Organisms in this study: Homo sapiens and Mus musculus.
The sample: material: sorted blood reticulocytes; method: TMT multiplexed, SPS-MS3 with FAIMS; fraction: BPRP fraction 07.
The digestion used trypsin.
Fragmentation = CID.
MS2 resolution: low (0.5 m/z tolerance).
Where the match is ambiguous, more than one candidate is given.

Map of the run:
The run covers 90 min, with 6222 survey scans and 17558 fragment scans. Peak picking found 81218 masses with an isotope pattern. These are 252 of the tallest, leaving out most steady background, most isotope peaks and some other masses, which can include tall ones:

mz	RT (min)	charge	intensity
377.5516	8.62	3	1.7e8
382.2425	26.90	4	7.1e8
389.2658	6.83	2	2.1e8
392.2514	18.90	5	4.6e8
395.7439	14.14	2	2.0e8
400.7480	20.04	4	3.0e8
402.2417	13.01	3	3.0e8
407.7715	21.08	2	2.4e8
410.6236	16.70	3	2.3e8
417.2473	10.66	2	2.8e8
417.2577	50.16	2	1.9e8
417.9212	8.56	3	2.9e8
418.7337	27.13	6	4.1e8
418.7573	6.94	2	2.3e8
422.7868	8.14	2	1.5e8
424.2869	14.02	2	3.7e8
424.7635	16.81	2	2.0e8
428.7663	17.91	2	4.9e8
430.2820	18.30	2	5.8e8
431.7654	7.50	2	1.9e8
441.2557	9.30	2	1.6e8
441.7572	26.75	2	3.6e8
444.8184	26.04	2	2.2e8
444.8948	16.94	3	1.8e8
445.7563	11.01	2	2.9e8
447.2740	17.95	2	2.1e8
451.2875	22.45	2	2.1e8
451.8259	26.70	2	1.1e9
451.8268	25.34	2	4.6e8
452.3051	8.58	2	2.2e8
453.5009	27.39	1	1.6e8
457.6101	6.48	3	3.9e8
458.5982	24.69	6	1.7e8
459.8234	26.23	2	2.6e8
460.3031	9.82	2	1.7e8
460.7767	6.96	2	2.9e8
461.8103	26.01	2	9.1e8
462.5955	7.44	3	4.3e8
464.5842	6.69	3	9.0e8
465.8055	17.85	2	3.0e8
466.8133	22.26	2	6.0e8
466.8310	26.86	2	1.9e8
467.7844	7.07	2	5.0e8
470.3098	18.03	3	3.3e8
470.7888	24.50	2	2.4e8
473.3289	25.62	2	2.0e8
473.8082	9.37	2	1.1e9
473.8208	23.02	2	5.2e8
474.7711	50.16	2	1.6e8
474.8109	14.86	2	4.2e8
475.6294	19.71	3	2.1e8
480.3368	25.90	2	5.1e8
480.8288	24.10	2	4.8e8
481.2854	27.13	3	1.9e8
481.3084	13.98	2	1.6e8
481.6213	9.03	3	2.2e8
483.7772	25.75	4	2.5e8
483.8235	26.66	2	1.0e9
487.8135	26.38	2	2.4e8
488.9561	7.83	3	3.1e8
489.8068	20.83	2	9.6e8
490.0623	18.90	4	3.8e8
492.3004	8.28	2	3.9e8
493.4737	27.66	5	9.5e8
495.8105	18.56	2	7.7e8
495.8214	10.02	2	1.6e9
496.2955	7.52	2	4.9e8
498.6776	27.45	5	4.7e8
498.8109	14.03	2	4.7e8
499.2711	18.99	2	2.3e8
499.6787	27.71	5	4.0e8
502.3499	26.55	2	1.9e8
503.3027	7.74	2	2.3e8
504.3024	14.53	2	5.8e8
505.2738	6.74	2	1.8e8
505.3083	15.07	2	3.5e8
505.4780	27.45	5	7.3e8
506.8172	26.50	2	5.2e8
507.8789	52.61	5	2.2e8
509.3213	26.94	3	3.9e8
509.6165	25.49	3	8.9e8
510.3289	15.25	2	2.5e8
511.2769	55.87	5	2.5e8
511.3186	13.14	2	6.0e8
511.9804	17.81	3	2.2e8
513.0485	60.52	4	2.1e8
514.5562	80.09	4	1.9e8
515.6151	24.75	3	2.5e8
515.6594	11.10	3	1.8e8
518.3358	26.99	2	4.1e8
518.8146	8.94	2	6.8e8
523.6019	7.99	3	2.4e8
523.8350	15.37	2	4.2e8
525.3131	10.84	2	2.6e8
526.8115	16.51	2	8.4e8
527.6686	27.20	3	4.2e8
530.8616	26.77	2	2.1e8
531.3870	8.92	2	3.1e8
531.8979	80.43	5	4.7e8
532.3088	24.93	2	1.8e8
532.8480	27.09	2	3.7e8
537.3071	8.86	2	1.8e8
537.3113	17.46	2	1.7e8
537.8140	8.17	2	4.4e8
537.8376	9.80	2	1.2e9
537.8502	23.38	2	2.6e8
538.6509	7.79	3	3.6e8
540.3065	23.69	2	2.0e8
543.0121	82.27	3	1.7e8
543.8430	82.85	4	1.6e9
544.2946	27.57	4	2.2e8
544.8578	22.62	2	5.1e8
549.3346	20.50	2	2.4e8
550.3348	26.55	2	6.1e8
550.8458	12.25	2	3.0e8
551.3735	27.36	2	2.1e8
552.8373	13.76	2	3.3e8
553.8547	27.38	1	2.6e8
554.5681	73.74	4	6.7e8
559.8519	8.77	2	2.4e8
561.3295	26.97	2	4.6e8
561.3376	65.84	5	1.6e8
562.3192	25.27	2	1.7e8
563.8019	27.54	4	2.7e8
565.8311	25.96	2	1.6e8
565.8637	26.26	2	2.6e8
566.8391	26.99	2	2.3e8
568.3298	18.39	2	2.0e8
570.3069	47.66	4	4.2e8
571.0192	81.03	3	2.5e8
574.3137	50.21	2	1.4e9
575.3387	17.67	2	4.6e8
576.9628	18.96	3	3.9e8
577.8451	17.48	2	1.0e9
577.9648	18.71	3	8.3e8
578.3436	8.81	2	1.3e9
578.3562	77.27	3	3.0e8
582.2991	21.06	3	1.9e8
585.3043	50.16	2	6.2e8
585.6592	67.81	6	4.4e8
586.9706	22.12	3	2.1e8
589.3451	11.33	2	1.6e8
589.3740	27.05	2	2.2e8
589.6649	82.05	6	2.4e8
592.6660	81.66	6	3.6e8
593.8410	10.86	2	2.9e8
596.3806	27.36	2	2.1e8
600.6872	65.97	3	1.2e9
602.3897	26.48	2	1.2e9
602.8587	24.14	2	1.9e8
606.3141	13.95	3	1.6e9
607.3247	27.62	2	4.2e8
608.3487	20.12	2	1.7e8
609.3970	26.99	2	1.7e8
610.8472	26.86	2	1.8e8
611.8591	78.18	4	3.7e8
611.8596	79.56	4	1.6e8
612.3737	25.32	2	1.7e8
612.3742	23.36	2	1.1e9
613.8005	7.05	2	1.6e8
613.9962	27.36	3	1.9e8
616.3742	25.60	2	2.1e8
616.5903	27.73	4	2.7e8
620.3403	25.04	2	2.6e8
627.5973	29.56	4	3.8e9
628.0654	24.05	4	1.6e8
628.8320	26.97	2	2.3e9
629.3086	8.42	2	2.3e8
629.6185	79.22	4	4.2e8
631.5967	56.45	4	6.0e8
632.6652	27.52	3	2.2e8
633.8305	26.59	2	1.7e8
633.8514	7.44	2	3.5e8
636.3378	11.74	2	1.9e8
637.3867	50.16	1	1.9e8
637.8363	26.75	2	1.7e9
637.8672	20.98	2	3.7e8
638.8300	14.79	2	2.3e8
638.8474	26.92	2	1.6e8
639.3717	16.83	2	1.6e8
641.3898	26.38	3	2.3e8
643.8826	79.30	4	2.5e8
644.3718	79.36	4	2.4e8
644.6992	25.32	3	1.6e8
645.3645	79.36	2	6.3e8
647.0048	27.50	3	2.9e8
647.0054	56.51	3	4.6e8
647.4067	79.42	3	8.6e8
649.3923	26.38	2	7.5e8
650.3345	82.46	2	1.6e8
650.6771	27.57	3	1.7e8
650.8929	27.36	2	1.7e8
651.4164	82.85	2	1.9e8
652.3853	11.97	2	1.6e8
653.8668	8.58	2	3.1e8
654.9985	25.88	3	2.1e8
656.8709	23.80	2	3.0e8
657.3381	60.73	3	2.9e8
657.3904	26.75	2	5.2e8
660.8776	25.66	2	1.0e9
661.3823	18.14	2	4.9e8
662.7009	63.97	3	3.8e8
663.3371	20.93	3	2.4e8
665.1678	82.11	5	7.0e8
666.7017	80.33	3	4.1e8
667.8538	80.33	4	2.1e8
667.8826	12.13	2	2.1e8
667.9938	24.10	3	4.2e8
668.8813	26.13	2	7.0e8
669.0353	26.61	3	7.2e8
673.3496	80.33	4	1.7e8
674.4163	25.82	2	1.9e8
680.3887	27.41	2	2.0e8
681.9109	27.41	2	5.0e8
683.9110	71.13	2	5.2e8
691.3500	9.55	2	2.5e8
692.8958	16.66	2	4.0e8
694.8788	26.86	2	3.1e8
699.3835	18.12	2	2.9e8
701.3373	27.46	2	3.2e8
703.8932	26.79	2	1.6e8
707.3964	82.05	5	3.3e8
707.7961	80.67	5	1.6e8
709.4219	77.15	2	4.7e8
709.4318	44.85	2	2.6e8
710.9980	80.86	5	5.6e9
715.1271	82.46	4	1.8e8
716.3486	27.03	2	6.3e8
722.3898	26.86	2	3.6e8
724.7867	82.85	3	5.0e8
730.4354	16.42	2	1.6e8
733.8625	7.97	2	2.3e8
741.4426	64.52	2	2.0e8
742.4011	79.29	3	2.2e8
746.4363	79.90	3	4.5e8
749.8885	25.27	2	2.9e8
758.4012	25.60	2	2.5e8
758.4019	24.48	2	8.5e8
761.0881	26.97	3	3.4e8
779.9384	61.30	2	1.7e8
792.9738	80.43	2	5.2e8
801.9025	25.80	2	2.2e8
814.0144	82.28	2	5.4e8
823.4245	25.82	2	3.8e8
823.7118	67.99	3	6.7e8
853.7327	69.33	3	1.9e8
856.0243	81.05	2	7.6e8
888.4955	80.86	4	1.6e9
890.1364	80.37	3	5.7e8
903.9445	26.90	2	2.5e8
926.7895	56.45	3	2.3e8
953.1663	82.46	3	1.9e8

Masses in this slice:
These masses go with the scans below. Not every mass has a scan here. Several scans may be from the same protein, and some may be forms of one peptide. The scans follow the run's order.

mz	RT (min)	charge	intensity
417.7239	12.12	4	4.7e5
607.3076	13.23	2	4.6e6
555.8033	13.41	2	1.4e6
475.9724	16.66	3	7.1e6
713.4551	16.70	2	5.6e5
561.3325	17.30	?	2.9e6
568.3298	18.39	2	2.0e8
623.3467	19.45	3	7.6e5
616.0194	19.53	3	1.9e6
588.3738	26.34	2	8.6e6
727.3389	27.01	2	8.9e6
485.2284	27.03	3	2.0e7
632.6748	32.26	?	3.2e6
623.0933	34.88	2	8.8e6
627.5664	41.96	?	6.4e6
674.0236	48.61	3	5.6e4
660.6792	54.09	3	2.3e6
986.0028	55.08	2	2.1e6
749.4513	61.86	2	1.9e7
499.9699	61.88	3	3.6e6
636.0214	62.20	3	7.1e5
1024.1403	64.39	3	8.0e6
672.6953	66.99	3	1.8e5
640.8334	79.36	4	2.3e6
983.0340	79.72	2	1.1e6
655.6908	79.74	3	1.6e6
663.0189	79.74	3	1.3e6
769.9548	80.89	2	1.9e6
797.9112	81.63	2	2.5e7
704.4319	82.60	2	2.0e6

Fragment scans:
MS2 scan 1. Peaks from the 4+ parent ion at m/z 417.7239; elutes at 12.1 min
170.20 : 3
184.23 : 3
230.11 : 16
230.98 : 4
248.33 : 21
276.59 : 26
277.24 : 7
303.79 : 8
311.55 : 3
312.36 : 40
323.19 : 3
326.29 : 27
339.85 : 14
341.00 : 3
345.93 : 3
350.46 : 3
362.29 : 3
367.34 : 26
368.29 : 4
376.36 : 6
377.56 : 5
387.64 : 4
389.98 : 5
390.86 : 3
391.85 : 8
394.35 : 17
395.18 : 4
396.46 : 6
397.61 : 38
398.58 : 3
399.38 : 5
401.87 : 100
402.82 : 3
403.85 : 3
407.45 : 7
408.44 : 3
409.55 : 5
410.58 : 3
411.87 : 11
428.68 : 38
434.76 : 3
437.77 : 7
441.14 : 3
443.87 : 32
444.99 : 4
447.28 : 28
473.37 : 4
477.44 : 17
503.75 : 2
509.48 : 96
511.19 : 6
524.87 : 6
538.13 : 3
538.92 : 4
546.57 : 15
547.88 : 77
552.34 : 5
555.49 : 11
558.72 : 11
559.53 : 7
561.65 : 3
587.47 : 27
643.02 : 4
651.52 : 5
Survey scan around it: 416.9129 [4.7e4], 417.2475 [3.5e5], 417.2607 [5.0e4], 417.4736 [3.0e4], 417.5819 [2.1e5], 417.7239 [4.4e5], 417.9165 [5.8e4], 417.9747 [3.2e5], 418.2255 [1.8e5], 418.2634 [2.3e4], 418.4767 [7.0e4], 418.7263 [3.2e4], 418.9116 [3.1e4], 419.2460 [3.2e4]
Shortlist: none found

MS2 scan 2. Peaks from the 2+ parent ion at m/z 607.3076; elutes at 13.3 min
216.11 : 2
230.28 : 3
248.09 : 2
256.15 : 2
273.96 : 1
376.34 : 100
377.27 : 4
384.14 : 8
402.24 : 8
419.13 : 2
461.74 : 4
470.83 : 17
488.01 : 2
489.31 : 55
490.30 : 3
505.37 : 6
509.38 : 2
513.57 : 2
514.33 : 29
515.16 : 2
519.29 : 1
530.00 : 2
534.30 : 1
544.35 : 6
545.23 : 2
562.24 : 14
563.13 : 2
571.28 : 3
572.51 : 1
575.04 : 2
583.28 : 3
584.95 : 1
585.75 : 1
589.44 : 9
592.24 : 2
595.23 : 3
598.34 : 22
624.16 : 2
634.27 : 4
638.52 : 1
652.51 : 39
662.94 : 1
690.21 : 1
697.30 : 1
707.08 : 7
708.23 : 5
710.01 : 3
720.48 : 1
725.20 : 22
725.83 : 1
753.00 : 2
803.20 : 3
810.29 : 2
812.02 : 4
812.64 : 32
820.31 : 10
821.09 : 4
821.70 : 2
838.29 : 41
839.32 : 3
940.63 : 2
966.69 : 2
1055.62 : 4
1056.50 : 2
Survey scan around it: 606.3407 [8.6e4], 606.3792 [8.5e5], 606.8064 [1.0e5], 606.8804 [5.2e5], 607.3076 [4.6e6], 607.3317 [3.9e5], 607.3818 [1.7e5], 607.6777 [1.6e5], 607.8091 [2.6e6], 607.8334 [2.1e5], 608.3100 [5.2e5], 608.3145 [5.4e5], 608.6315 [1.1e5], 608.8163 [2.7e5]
Shortlist: {"DASQC[Carbamidomethyl]YIK[TMT6plex]": "very high, 99%"}
Protein: Thioredoxin reductase 2, mitochondrial (Txnrd2, Q9JLT4)
Peak labels:
- y1, 376.34
- y2, 489.31
- b7, 838.29
- y3, 652.51
- y4, 812.64
- y6++, 514.33
- b6, 725.20
- p-H2O++, 598.34
- y5++, 470.83
- b5, 562.24
- b7-H2O, 820.31
- b4, 402.24
- b4-H2O, 384.14
- b5-H2O, 544.35
- y1 M+1, 377.27
- y2 M+1, 490.30
- b7 M+1, 839.32
- y5, 940.63
- b5 M+1, 563.13
- a7, 810.29
- b3-H2O, 256.15

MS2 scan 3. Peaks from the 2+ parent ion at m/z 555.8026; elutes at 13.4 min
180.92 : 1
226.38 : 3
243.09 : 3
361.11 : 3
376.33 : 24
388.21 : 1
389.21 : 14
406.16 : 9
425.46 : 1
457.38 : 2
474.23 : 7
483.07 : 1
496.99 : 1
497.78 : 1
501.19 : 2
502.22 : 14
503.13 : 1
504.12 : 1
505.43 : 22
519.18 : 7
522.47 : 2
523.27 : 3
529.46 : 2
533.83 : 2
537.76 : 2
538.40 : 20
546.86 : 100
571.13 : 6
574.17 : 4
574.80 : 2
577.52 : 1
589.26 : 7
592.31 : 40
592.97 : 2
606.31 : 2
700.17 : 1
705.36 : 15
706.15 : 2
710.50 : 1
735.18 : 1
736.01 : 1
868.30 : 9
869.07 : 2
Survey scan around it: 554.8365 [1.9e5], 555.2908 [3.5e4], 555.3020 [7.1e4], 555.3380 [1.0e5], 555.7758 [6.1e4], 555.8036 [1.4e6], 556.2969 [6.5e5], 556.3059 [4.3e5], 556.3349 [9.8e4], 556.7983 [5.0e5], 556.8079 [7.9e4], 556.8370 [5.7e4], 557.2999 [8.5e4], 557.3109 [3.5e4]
Shortlist: {"QNYLSEK[TMT6plex]": "very high, 99%"}
Protein: Trafficking protein, kinesin binding 2 (Trak2, Q6P9N8)
Peak labels:
- p-H2O++, 546.86
- y3, 592.31
- y1, 376.33
- y2, 505.43
- y4, 705.36
- b3-NH3, 389.21
- b4-NH3, 502.22
- y5, 868.30
- b3, 406.16
- b5-NH3, 589.26
- b4, 519.18
- b2, 243.09
- b4-H2O, 501.19
- b5, 606.31
- b4-NH3 M+1, 503.13

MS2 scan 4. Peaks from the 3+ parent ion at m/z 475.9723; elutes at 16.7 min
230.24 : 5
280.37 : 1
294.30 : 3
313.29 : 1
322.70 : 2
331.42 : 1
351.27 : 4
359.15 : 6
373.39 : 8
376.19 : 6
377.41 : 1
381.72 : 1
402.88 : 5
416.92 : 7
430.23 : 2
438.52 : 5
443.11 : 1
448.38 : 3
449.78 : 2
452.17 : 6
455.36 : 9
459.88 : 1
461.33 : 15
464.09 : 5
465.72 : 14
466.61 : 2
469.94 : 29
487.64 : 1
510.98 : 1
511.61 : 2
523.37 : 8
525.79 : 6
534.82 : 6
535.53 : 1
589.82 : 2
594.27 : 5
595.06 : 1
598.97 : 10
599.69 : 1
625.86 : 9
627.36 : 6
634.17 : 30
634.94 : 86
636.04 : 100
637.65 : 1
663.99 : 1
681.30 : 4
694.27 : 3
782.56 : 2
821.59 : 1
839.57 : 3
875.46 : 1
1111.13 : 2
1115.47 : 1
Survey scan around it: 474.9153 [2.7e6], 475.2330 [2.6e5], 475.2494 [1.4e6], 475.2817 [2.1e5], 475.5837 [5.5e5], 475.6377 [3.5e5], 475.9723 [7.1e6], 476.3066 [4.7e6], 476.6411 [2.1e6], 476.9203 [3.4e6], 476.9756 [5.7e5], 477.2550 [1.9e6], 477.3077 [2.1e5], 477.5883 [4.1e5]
Shortlist: {"[TMT6plex]-K[TMT6plex]GTSAFK[TMT6plex]": "very high, 99%"}
Protein: Broad substrate specificity ATP-binding cassette transporter ABCG2 (Abcg2, Q7TMS5)
Peak labels:
- p-H2O+++, 469.94
- y2, 523.37
- b3++, 373.39
- b4++, 416.92
- b5++, 452.17
- b2-NH3, 627.36
- b6++, 525.79
- y1-NH3, 359.15
- y1, 376.19
- y3, 594.27
- y4, 681.30
- y6, 839.57
- b1++, 294.30
- b2++, 322.70
- y5, 782.56

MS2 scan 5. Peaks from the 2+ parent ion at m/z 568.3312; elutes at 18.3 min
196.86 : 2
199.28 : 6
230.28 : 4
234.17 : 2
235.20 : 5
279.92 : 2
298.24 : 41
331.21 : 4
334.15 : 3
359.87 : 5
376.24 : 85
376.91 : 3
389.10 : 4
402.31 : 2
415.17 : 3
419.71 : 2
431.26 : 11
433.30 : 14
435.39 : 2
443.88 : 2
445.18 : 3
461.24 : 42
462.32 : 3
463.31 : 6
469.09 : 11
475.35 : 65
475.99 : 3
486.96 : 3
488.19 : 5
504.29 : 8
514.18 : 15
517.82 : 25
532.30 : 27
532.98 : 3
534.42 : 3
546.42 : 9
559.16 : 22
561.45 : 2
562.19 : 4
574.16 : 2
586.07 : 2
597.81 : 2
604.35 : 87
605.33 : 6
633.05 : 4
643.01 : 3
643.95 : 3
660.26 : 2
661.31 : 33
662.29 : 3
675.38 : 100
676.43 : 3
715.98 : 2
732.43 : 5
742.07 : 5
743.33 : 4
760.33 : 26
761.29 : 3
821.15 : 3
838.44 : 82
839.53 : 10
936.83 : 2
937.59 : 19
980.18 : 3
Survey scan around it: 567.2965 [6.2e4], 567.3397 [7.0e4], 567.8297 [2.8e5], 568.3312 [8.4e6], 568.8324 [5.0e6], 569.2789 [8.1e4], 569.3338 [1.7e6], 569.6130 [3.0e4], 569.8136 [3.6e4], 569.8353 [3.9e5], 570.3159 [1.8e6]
Shortlist: {"TPVYAEVK[TMT6plex]": "very high, 99%"}
Protein: Protein argonaute-2 (Ago2, Q8CJG0) (or a close relative)
Peak labels:
- y4, 675.38
- y3, 604.35
- y1, 376.24
- y5, 838.44
- y2, 475.35
- b4, 461.24
- b3, 298.24
- b6, 661.31
- b5, 532.30
- b7, 760.33
- y7++, 517.82
- p-H2O++, 559.16
- y6, 937.59
- b5-H2O, 514.18
- a4, 433.30
- y6++, 469.09
- y5 M+1, 839.53
- a5, 504.29
- y3 M+1, 605.33
- a7, 732.43
- b4 M+1, 462.32
- b6 M+1, 662.29
- b7 M+1, 761.29
- y4 M+1, 676.43
- y5++, 419.71

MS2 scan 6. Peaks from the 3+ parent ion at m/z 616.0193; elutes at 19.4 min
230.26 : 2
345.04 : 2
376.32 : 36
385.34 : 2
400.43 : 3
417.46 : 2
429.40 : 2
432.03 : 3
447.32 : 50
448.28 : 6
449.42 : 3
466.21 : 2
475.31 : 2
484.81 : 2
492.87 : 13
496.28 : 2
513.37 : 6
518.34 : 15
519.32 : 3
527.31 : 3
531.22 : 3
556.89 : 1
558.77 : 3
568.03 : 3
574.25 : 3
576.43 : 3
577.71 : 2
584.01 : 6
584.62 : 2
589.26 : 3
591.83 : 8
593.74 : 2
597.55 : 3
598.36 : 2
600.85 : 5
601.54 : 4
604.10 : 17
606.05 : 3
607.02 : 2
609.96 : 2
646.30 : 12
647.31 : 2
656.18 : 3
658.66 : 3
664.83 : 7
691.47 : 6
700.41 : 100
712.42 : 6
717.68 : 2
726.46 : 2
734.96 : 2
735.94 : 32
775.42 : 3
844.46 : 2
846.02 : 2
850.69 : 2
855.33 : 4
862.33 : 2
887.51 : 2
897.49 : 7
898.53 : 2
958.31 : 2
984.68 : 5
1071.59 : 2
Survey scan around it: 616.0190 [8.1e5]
Shortlist: {"[TMT6plex]-AVLAQGQSSEQAAK[TMT6plex]": "very high, 99%"}
Protein: Protein deacetylase HDAC6 (Hdac6, Q9Z2V5)
Peak labels:
- b12++, 700.41
- y2, 447.32
- y1, 376.32
- b13++, 735.94
- y3, 518.34
- b8++, 492.87
- y4, 646.30
- b10-H2O++, 591.83
- b7, 897.49
- b11++, 664.83
- b3, 513.37
- y2 M+1, 448.28
- b5, 712.42
- b8, 984.68
- b10++, 600.85
- y3 M+1, 519.32
- b9-H2O++, 527.31
- y9++, 568.03
- y5, 775.42
- y7++, 475.31
- y2-H2O, 429.40
- b7 M+1, 898.53
- y4 M+1, 647.31
- b9, 1071.59

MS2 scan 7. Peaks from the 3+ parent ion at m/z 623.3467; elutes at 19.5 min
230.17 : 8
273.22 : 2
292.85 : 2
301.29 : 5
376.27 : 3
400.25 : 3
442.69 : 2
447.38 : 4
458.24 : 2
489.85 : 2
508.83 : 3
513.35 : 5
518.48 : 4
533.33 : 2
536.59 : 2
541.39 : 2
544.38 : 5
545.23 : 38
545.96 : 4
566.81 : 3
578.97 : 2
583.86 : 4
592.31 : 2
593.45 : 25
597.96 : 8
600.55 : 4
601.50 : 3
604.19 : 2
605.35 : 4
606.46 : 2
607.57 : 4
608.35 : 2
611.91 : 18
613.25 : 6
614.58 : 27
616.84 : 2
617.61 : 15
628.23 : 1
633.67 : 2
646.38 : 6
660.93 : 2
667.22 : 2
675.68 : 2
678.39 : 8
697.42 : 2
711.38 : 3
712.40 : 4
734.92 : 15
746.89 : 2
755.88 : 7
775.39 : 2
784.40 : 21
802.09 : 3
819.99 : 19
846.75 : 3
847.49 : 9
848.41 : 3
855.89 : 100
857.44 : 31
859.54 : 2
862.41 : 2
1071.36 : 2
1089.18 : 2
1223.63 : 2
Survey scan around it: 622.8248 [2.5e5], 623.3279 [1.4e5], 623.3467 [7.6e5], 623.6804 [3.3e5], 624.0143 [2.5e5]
Against scan 6, this peptide measures about 21.98 Da heavier. Shared peaks include that scan's b3, b5, y1, y2, y3 and y4. Moved by the same mass, divided by the ion's charge: that scan's b10++ to 611.91, b12++ to 711.38, b13++ to 746.89, y9++ to 578.97.
Shortlist: {"[TMT6plex]-AVLAQGQSSEQAAK[TMT6plex] plus a sodium ion in place of a proton (+21.982 Da), site not determined": "high, 90%"}
Protein: Protein deacetylase HDAC6 (Hdac6, Q9Z2V5)
Peak labels:
- y13++, 784.40
- b10++, 611.91
- y12++, 734.92
- p-H2O+++, 617.61
- y11++, 678.39
- y4, 646.38
- b3, 513.35
- b1, 301.29
- y3, 518.48
- b5, 712.40
- y2, 447.38
- b2, 400.25
- b12++, 711.38
- y1, 376.27
- y13-H2O++, 775.39
- b13++, 746.89
- y9++, 578.97
- y8-H2O++, 541.39
- a1, 273.22

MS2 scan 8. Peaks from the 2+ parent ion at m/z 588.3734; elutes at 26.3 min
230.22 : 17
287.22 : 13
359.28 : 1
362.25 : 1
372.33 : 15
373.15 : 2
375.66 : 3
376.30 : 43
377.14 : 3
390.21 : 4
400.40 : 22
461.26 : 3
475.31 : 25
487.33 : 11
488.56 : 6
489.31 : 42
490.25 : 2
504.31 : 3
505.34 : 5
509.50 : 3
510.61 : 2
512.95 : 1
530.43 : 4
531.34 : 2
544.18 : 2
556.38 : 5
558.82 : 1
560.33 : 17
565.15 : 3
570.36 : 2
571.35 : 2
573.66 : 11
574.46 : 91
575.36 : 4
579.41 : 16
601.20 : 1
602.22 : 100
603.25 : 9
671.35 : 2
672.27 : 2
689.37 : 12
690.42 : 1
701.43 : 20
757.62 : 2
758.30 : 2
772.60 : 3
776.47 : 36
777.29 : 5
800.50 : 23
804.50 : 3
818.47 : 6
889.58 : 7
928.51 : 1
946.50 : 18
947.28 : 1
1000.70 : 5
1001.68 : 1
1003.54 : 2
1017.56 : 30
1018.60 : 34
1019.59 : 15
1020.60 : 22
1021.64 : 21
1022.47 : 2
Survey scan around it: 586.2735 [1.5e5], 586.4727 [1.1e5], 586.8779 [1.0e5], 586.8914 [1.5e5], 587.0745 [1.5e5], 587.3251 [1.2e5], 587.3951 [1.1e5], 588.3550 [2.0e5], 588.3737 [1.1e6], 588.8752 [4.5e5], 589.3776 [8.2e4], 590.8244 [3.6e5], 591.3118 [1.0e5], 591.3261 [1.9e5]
Shortlist: {"[TMT6plex]-GAESLLK[TMT6plex]": "very high, 98%"}
Protein: Nesprin-2 (Syne2, Q6ZWQ0)
Peak labels:
- b4, 574.46
- y1, 376.30
- y2, 489.31
- b6, 800.50
- p-H2O++, 579.41
- b1, 287.22
- y4, 689.37
- b3, 487.33
- y6, 889.58
- y5, 818.47
- b4-H2O, 556.38
- b4 M+1, 575.36
- a6, 772.60
- y1 M+1, 377.14
- y2 M+1, 490.25
- y4 M+1, 690.42

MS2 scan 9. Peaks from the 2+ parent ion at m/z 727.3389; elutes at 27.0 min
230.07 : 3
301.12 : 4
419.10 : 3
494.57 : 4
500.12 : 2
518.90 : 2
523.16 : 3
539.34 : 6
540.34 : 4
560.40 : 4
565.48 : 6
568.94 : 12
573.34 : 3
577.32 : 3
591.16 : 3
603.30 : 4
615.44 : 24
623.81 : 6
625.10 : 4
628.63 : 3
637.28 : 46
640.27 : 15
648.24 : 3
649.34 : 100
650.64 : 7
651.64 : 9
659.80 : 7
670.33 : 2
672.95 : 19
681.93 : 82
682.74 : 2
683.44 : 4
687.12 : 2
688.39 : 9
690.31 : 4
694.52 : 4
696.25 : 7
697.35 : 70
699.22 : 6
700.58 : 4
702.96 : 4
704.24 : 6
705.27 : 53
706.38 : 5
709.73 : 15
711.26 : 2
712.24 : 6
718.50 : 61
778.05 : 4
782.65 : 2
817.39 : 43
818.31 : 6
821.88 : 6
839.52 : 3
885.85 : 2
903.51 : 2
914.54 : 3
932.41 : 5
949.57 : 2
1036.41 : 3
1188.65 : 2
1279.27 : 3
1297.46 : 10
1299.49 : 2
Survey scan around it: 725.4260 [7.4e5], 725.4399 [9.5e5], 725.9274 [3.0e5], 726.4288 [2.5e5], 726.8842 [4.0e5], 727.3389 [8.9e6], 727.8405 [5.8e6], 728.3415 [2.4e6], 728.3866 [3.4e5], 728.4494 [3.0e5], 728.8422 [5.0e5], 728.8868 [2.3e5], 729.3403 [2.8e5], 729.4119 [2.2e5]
Shortlist: {"[TMT6plex]-AAQDFFSTC[Carbamidomethyl]R and a sodium ion in place of a proton (+21.982 Da), position not fixed by the fragments": "high, 90%"}
Protein: Uroporphyrinogen decarboxylase (Urod, P70697)
Peak labels:
- p-H2O++, 718.50
- b4, 637.28
- y6, 817.39
- y6 M+1, 818.31
- b1, 301.12
- y4, 523.16
- y3-NH3, 419.10
- y9++, 577.32
- b6-NH3, 914.54
- y5, 670.33

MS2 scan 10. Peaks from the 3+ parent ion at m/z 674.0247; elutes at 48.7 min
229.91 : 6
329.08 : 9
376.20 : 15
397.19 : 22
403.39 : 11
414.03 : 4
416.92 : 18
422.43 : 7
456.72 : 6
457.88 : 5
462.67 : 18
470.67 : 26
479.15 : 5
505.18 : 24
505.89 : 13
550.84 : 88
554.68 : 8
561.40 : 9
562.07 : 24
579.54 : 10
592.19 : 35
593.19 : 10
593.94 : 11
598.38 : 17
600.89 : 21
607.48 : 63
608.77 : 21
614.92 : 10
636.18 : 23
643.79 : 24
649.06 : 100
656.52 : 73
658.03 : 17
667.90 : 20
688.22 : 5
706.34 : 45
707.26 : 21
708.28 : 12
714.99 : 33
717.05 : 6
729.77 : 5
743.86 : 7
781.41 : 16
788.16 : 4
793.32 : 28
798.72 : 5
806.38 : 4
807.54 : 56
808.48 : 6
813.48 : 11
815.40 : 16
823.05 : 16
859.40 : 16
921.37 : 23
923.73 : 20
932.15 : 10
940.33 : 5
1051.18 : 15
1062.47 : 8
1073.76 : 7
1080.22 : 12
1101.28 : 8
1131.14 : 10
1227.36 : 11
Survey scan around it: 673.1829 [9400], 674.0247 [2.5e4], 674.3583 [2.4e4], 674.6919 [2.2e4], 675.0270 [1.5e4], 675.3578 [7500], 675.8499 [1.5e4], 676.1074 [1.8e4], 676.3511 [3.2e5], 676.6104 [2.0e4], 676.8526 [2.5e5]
Shortlist: {"[TMT6plex]-ESPLHFC[Carbamidomethyl]LTGGSEK[TMT6plex]": "very high, 99%"}
Protein: Rap guanine nucleotide exchange factor (GEF) 6 (Rapgef6, Q5NCJ1)
Peak labels:
- y4 or b9-H2O++, 649.06
- b7++, 550.84
- b4, 656.52
- b8++, 607.48
- y6, 807.54
- y5, 706.34
- y3, 592.19
- b11++, 714.99
- b5, 793.32
- b6++, 470.67
- y2, 505.18
- b5++, 397.19
- y5 M+1, 707.26
- p-H2O+++, 667.90
- b9++, 658.03
- b8-H2O++, 598.38
- y1, 376.20
- y9, 1227.36
- y3 M+1, 593.19
- y13+++, 554.68
- y8-H2O, 1062.47
- y6 M+1, 808.48
- b6, 940.33
- y5-H2O, 688.22
- y12++, 788.16

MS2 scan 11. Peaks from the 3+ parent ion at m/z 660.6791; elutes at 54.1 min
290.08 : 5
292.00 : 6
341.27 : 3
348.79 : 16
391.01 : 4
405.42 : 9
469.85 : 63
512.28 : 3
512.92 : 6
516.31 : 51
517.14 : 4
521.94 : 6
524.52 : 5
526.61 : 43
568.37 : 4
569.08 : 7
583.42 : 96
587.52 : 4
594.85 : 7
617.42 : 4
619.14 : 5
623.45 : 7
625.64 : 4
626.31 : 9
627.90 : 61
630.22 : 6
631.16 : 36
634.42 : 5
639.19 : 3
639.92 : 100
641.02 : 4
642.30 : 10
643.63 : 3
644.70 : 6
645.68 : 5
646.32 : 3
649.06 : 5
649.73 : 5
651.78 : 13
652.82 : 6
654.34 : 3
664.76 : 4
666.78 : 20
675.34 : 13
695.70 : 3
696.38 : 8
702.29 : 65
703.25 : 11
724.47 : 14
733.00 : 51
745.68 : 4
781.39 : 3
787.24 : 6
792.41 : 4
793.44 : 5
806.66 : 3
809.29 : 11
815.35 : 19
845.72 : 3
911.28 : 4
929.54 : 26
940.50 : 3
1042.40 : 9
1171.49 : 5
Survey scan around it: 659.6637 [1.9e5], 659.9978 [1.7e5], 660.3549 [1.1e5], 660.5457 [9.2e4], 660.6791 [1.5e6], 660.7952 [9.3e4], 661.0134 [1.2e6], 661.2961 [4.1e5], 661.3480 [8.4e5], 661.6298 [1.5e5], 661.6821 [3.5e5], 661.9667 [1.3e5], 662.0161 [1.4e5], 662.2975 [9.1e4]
Shortlist: {"[TMT6plex]-ESHLIELNIADPEDR": "very high, 99%"}
Protein: SAM domain-containing protein SAMSN-1 (Samsn1, P57725)
Peak labels:
- b9++, 639.92
- b8++ or b3, 583.42
- y6, 702.29
- b6++, 469.85
- y4, 516.31
- b11++, 733.00
- b7++, 526.61
- y5, 631.16
- y8, 929.54
- b10-H2O++ or b10-NH3++, 666.78
- y7, 815.35
- b4++, 348.79
- b10++, 675.34
- y6 M+1, 703.25
- b5, 809.29
- y9, 1042.40
- b5++, 405.42
- b4, 696.38
- y9++, 521.94
- y10, 1171.49
- y2, 290.08
- y4 M+1, 517.14

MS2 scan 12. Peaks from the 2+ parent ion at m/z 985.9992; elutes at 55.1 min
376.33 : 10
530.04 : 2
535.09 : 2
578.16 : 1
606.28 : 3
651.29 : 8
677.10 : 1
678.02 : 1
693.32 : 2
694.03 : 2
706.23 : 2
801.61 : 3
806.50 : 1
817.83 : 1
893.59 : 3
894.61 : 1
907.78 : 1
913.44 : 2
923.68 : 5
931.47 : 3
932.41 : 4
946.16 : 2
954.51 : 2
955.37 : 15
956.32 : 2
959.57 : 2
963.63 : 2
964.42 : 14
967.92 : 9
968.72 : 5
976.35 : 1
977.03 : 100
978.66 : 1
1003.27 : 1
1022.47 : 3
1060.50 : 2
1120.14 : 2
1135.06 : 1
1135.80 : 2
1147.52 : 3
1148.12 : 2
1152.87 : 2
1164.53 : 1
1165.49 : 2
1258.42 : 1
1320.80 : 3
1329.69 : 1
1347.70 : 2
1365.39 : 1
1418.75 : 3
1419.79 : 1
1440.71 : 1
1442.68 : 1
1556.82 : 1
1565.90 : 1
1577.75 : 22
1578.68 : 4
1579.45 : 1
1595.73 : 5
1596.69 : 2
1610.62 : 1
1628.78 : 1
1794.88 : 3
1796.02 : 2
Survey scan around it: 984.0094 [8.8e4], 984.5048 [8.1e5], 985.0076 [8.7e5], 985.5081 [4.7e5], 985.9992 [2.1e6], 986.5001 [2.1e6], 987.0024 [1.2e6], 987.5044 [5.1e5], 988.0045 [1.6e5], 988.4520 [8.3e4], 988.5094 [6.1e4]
Shortlist: unassigned

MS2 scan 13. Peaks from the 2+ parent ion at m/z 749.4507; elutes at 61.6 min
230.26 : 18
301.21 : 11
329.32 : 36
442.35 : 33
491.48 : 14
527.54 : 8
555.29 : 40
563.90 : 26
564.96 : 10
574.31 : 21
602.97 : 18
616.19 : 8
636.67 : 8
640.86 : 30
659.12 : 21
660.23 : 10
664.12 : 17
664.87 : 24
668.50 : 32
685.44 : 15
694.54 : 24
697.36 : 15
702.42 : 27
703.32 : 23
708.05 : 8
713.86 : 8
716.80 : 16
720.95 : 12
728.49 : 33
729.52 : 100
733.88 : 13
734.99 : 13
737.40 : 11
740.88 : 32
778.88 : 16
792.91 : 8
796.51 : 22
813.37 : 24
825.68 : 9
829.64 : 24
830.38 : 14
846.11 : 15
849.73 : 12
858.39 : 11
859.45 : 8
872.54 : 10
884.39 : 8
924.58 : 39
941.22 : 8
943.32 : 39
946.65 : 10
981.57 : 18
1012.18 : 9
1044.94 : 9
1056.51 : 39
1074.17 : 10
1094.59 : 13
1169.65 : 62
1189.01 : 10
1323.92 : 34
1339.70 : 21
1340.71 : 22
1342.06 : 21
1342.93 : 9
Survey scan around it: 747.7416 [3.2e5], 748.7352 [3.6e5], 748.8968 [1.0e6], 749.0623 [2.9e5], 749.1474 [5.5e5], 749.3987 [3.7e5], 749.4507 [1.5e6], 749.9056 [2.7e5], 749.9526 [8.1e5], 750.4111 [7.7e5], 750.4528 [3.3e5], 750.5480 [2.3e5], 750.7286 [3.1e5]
Shortlist: {"[TMT6plex]-VLLLQQGLNDR": "very high, 99%"}
Protein: Non-SMC condensin I complex, subunit G (Ncapg, E9PWG6)
Peak labels:
- y10, 1169.65
- b3, 555.29
- y9, 1056.51
- b6, 924.58
- y8, 943.32
- b1, 329.32
- b10, 1323.92
- b2, 442.35
- b4, 668.50
- p-H2O++, 740.88
- y6, 702.42
- y7-NH3, 813.37
- b5, 796.51
- y5, 574.31
- b7, 981.57
- y7, 830.38
- b8, 1094.59
- a1, 301.21
- a3, 527.54

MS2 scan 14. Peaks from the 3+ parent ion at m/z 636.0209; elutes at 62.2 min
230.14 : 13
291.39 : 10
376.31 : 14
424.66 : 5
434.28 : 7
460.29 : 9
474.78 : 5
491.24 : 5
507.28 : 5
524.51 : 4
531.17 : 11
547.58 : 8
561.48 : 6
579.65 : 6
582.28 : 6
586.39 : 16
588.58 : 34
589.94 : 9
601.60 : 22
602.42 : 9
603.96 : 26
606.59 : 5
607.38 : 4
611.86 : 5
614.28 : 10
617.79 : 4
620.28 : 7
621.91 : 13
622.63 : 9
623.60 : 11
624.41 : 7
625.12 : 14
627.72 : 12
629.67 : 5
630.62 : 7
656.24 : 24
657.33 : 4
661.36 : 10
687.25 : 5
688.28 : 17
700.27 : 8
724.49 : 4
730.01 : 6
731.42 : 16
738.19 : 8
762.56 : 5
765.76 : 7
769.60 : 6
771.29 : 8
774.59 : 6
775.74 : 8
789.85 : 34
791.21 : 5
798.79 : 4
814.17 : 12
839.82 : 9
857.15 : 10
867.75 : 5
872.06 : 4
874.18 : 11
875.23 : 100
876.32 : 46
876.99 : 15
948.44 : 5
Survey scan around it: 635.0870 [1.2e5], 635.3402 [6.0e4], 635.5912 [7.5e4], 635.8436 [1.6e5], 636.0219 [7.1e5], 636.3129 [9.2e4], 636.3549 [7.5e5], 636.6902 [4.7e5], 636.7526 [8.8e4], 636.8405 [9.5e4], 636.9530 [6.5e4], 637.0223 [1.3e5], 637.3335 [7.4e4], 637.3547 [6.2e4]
Shortlist: {"[TMT6plex]-VMAAENIPENPLK[TMT6plex] with a sodium ion in place of a proton (+21.982 Da); the site is not settled": "high, 90%"}
Protein: Signal transducer and activator of transcription 1 (Stat1, P42225)
Peak labels:
- y8++, 588.58
- y12++, 789.85
- b9++, 603.96
- y10++, 688.28
- b5, 731.42
- y3, 586.39
- y1, 376.31
- b3 or y7++, 531.17
- b2, 460.29
- y6, 948.44
- y6++, 474.78

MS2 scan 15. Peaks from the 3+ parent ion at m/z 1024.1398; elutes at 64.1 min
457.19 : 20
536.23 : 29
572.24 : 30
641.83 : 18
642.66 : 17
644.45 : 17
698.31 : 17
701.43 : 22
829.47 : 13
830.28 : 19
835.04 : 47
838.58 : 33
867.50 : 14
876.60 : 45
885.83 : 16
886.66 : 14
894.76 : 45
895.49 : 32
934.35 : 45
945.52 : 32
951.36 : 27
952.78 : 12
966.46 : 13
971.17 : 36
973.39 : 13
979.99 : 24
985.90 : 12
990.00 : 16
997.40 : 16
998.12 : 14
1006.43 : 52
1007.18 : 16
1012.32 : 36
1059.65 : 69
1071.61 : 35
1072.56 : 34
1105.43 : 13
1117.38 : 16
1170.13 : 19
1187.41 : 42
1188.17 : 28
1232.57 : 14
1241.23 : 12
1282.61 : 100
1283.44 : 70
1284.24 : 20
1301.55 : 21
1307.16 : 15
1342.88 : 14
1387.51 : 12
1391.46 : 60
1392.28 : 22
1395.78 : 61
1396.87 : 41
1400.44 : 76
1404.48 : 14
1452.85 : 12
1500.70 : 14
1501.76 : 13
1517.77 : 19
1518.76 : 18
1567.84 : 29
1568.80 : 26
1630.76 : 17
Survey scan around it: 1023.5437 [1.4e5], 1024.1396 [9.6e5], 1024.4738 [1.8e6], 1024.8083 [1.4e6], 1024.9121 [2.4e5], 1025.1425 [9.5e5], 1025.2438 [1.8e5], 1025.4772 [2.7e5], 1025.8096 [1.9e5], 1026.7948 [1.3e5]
Shortlist: {"[TMT6plex]-LTLSGS[Phospho]DSVILGDTTNGANDEEDGQPR": "low, 45%", "[TMT6plex]-LTLSGSDS[Phospho]VILGDTTNGANDEEDGQPR": "very low, 30%", "[TMT6plex]-LTLS[Phospho]GSDSVILGDTTNGANDEEDGQPR": "very low, 15%", "[TMT6plex]-LT[Phospho]LSGSDSVILGDTTNGANDEEDGQPR": "very low, 5%"}
Protein: Serine incorporator 3 (Serinc3, Q9QZI9)
Peak labels (first sequence):
- b10, 1282.61
- b25++, 1400.44
- b10 M+1, 1283.44
- y9, 1059.65
- b11, 1395.78
- b25-H2O++, 1391.46
- b18++, 1006.43
- b14++, 835.04
- y17++, 894.76
- b15-H2O++, 876.60
- y11, 1187.41
- b11 M+1, 1396.87
- b17++, 971.17
- b9-H3PO4, 1071.61
- y16++, 838.58
- y8, 945.52
- y5, 572.24
- b13, 1567.84
- y18++, 951.36
- b13 M+1, 1568.80
- y6 or b5, 701.43
- y12, 1301.55
- y4, 457.19
- y7, 830.28
- b4, 644.45
- b15++ or y17-H2O++, 885.83
- y16-H2O++, 829.47
- b22-H2O++, 1241.23
- b12, 1452.85

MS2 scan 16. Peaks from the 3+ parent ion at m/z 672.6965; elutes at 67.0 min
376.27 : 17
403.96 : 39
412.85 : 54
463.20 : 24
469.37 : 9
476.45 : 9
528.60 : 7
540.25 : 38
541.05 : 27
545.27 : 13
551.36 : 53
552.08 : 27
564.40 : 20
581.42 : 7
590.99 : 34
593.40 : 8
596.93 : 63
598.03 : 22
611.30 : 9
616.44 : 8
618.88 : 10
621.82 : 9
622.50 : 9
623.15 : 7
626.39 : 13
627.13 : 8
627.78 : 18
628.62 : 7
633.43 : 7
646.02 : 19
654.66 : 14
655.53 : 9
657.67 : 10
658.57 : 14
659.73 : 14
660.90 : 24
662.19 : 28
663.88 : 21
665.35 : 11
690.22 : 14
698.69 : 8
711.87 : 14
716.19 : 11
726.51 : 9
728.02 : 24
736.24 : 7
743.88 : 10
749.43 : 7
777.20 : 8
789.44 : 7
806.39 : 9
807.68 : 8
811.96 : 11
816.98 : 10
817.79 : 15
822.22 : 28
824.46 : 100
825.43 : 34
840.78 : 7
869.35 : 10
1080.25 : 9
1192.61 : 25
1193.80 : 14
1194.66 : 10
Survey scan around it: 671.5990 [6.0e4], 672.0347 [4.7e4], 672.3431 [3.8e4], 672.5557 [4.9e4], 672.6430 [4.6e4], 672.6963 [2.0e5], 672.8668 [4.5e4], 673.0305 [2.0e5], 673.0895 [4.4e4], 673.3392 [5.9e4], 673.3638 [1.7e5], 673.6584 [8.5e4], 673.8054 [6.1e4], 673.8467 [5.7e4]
Shortlist: {"[TMT6plex]-YLMQGPC[Carbamidomethyl]LPYTSK[TMT6plex]": "very high, 99%"}
Protein: Dymeclin (Dym, Q8CHY3)
Peak labels:
- y5, 824.46
- b8++, 596.93
- y5++, 412.85
- b7++, 540.25
- y5 M+1, 825.43
- b8, 1192.61
- y2, 463.20
- y3, 564.40
- y1, 376.27
- y10++, 690.22
- b8 M+1, 1193.80
- y9++, 626.39
- y6++, 469.37

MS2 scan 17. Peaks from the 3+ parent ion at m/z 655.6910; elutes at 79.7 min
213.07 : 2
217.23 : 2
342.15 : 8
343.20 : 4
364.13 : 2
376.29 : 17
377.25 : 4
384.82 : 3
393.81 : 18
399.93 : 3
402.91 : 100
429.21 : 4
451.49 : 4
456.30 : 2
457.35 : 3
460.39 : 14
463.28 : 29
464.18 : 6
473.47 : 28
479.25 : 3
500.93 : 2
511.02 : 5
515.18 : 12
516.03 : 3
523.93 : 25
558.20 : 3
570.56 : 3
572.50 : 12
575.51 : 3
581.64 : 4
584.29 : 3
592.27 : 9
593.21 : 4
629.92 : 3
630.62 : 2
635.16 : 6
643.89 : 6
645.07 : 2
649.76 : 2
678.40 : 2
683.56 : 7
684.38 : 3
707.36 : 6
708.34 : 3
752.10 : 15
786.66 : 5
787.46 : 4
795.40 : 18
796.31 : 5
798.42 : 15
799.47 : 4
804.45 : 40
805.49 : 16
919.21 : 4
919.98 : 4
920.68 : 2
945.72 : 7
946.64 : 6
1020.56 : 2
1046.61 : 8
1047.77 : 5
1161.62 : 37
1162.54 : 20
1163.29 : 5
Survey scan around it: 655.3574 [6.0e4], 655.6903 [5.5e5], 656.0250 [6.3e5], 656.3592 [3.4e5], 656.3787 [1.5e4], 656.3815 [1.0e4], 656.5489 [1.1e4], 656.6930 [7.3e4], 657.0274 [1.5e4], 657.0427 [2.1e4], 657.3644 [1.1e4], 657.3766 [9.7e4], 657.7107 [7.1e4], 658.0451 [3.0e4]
Shortlist: {"[TMT6plex]-LINIDFTDPDESK[TMT6plex]": "very high, 99%"}
Protein: Prolyl endopeptidase (Prep, Q9QUR6)
Peak labels:
- y5++, 402.91
- y5, 804.45
- b8, 1161.62
- y2, 463.28
- b6++, 473.47
- b7++, 523.93
- b8 M+1, 1162.54
- b12++, 795.40
- y1, 376.29
- y5 M+1, 805.49
- b5, 798.42
- b11++, 752.10
- y6++, 460.39
- b8-H2O++, 572.50
- y3, 592.27
- b7, 1046.61
- b4, 683.56
- y2 M+1, 464.18
- y4, 707.36
- b7 M+1, 1047.77
- y1 M+1, 377.25
- b5 M+1, 799.47
- y3 M+1, 593.21
- b9++, 629.92
- y4 M+1, 708.34
- b4 M+1, 684.38
- y8++, 584.29
- b2, 456.30
- y7, 1020.56

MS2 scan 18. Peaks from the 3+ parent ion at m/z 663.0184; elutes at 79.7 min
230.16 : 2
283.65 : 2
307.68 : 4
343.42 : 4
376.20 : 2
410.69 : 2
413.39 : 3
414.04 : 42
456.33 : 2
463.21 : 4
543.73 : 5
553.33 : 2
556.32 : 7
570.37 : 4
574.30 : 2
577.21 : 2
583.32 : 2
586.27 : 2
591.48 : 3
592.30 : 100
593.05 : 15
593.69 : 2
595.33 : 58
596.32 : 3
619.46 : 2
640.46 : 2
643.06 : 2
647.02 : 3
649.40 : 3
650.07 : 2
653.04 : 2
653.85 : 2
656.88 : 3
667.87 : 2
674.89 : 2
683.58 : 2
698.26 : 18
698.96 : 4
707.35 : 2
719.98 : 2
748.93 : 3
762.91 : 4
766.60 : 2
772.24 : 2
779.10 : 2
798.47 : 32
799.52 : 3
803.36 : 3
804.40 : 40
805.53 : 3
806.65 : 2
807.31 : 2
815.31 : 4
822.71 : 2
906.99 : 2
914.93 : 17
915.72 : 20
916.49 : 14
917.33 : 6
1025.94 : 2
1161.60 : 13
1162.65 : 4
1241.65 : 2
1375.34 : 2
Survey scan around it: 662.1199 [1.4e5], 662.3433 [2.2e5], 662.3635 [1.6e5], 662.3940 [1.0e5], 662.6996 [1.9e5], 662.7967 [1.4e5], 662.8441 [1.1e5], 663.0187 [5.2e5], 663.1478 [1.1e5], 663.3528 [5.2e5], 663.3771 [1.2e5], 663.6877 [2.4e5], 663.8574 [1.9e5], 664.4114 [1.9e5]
Relative to scan 17, the neutral mass is about 21.98 Da heavier. The peaks in common include that scan's b2, b4, b5, y1, y2, y3, y4 and y5. Shifted by that mass, divided by the ion's charge: that scan's b11++ to 762.91, y8++ to 595.33.
Shortlist: {"[TMT6plex]-LINIDFTDPDESK[TMT6plex] + a sodium ion in place of a proton (+21.982 Da) (site open)": "high, 90%"}
Protein: Prolyl endopeptidase (Prep, Q9QUR6)
Peak labels:
- y3, 592.30
- y8++, 595.33
- y5, 804.40
- b5, 798.47
- b10++, 698.26
- y2, 463.21
- b3, 570.37
- b11++, 762.91
- y5 M+1, 805.53
- b5 M+1, 799.52
- y1, 376.20
- b4, 683.58
- y3-H2O, 574.30
- b2, 456.33
- y8-H2O++, 586.27
- y4, 707.35

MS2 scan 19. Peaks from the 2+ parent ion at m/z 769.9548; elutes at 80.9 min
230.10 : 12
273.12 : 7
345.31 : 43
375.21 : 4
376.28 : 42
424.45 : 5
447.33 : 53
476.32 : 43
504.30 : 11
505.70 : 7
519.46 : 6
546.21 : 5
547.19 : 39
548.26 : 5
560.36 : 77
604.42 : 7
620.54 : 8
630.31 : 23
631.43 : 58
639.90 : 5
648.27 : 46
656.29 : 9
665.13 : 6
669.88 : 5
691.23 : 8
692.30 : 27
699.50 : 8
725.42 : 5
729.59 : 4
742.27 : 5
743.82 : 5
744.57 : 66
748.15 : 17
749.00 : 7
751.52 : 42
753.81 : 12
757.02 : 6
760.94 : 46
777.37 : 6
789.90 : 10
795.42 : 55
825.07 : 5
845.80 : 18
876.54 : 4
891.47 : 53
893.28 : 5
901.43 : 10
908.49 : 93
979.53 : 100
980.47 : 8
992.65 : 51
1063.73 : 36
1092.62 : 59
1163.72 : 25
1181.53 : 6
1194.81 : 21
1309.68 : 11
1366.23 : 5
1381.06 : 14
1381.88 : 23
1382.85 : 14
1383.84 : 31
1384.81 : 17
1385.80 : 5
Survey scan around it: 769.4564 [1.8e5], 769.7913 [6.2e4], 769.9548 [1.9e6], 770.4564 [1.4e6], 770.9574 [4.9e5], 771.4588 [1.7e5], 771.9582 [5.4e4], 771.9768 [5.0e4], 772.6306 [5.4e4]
Shortlist: {"[TMT6plex]-DMATFLALAK[TMT6plex]": "very high, 99%"}
Protein: Protein disulfide-isomerase A2 (Pdia2, D3Z6P0)
Peak labels:
- b7, 979.53
- b6, 908.49
- y3, 560.36
- y5, 744.57
- b8, 1092.62
- y4, 631.43
- b5, 795.42
- y6, 891.47
- y2, 447.33
- y7, 992.65
- b4, 648.27
- p-H2O++, 760.94
- b1, 345.31
- b2, 476.32
- y1, 376.28
- b3, 547.19
- y8, 1063.73
- b9, 1163.72
- b4-H2O, 630.31
- y9, 1194.81
- b7 M+1, 980.47
- b5-H2O, 777.37
- b3 M+1, 548.26

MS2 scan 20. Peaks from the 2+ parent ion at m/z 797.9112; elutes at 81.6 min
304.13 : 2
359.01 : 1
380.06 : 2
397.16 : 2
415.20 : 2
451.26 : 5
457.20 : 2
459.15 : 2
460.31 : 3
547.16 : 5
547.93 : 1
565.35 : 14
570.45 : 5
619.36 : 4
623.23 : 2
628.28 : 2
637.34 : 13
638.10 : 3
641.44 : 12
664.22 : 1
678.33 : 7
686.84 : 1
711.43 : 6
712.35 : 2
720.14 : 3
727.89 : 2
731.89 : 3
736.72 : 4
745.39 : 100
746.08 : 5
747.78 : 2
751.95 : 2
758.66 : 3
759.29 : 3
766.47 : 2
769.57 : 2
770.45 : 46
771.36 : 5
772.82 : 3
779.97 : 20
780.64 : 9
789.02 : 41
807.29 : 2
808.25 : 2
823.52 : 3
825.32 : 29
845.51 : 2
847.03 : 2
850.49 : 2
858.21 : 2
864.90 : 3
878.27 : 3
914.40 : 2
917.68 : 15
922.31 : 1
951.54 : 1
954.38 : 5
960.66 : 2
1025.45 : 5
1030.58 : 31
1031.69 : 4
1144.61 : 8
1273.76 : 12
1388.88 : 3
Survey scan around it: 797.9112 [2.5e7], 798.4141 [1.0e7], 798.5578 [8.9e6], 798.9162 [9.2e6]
Shortlist: {"[TMT6plex]-LNLAEFLNEDTS": "very high, 99%"}
Protein: Non-SMC condensin I complex, subunit G (Ncapg, E9PWG6)
Peak labels:
- b5, 770.45
- p-H2O++, 789.02
- b7, 1030.58
- y7, 825.32
- b6, 917.68
- y5, 565.35
- b9, 1273.76
- b4, 641.44
- b8, 1144.61
- y6, 678.33
- b3, 570.45
- y8, 954.38
- y4, 451.26
- b5 M+1, 771.36
- y5-H2O, 547.16
- y9, 1025.45
- b7 M+1, 1031.69
- b10, 1388.88

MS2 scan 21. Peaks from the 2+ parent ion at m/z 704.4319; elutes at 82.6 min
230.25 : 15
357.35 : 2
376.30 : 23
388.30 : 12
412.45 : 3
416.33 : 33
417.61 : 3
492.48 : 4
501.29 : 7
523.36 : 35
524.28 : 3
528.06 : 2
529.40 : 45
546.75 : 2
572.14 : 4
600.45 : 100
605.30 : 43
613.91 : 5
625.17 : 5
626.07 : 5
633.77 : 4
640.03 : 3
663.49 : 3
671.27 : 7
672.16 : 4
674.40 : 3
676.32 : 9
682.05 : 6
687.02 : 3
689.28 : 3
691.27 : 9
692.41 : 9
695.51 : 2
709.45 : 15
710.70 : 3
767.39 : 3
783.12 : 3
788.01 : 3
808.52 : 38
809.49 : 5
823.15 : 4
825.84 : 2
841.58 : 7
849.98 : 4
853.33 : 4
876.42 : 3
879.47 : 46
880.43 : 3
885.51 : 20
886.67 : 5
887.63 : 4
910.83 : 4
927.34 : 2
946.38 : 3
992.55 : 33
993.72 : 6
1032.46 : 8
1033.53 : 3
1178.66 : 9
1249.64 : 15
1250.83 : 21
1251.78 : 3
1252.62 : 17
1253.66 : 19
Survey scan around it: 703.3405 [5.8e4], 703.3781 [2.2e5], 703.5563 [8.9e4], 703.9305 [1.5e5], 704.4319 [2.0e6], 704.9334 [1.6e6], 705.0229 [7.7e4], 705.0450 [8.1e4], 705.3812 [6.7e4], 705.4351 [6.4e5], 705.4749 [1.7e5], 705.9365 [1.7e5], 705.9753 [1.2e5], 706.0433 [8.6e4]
Shortlist: {"[TMT6plex]-WLAVWFK[TMT6plex]": "very high, 99%"}
Protein: Serine incorporator 3 (Serinc3, Q9QZI9)
Peak labels:
- b3, 600.45
- y5, 879.47
- b2, 529.40
- y4, 808.52
- y2, 523.36
- b1, 416.33
- y6, 992.55
- y1, 376.30
- b5, 885.51
- y3, 709.45
- a1, 388.30
- y3-NH3, 692.41
- a2, 501.29
- y6 M+1, 993.72
- b5 M+1, 886.67
- y4 M+1, 809.49
- y2 M+1, 524.28
- y5 M+1, 880.43
- p-H2O++, 695.51

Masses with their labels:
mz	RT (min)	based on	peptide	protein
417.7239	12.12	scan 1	unknown	-
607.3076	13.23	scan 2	DASQC[Carbamidomethyl]YIK[TMT6plex]	Txnrd2
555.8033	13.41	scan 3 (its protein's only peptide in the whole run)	QNYLSEK[TMT6plex]	Trak2 (rests on one peptide)
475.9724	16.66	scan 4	[TMT6plex]-K[TMT6plex]GTSAFK[TMT6plex]	Abcg2
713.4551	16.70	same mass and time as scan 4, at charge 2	[TMT6plex]-K[TMT6plex]GTSAFK[TMT6plex]	Abcg2
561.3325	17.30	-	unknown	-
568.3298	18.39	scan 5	TPVYAEVK[TMT6plex]	Ago2 (or a close relative)
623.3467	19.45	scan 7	[TMT6plex]-AVLAQGQSSEQAAK[TMT6plex] with a sodium ion in place of a proton (+21.982 Da); the site is not settled	Hdac6
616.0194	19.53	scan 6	[TMT6plex]-AVLAQGQSSEQAAK[TMT6plex]	Hdac6
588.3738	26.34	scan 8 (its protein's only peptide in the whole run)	[TMT6plex]-GAESLLK[TMT6plex]	Syne2 (rests on one peptide)
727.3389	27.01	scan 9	[TMT6plex]-AAQDFFSTC[Carbamidomethyl]R and a sodium ion in place of a proton (+21.982 Da), position not fixed by the fragments	Urod
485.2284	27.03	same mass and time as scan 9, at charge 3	[TMT6plex]-AAQDFFSTC[Carbamidomethyl]R, carrying a sodium ion in place of a proton (+21.982 Da) at an undetermined site	Urod
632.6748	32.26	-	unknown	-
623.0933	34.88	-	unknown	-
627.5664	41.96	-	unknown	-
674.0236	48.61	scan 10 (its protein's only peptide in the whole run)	[TMT6plex]-ESPLHFC[Carbamidomethyl]LTGGSEK[TMT6plex]	Rapgef6 (rests on one peptide)
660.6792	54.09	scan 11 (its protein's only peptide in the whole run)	[TMT6plex]-ESHLIELNIADPEDR	Samsn1 (rests on one peptide)
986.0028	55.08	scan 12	unknown	-
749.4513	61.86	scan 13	[TMT6plex]-VLLLQQGLNDR	Ncapg
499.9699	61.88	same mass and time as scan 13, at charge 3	[TMT6plex]-VLLLQQGLNDR	Ncapg
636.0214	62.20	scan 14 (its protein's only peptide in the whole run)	[TMT6plex]-VMAAENIPENPLK[TMT6plex] with a sodium ion in place of a proton (+21.982 Da); the site is not settled	Stat1 (rests on one peptide)
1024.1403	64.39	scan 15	[TMT6plex]-LTLSGS[Phospho]DSVILGDTTNGANDEEDGQPR (site uncertain)	Serinc3
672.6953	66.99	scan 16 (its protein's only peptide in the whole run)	[TMT6plex]-YLMQGPC[Carbamidomethyl]LPYTSK[TMT6plex]	Dym (rests on one peptide)
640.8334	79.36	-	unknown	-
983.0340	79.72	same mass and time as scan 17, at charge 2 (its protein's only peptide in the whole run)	[TMT6plex]-LINIDFTDPDESK[TMT6plex]	Prep (rests on one peptide)
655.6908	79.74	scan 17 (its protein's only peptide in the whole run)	[TMT6plex]-LINIDFTDPDESK[TMT6plex]	Prep (rests on one peptide)
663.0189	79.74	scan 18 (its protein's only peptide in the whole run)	[TMT6plex]-LINIDFTDPDESK[TMT6plex] + a sodium ion in place of a proton (+21.982 Da) (site open)	Prep (rests on one peptide)
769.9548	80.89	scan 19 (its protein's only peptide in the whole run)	[TMT6plex]-DMATFLALAK[TMT6plex]	Pdia2 (rests on one peptide)
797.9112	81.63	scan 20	[TMT6plex]-LNLAEFLNEDTS	Ncapg
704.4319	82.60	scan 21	[TMT6plex]-WLAVWFK[TMT6plex]	Serinc3

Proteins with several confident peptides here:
- Scans 13 and 20: 2 peptides of Non-SMC condensin I complex, subunit G (Ncapg, E9PWG6). These scans cover residues 247-257 and 993-1004 of its 1004 residues.
- Scans 15 and 21: 2 peptides of Serine incorporator 3 (Serinc3, Q9QZI9). These scans cover residues 364-390 and 439-445 of its 472 residues.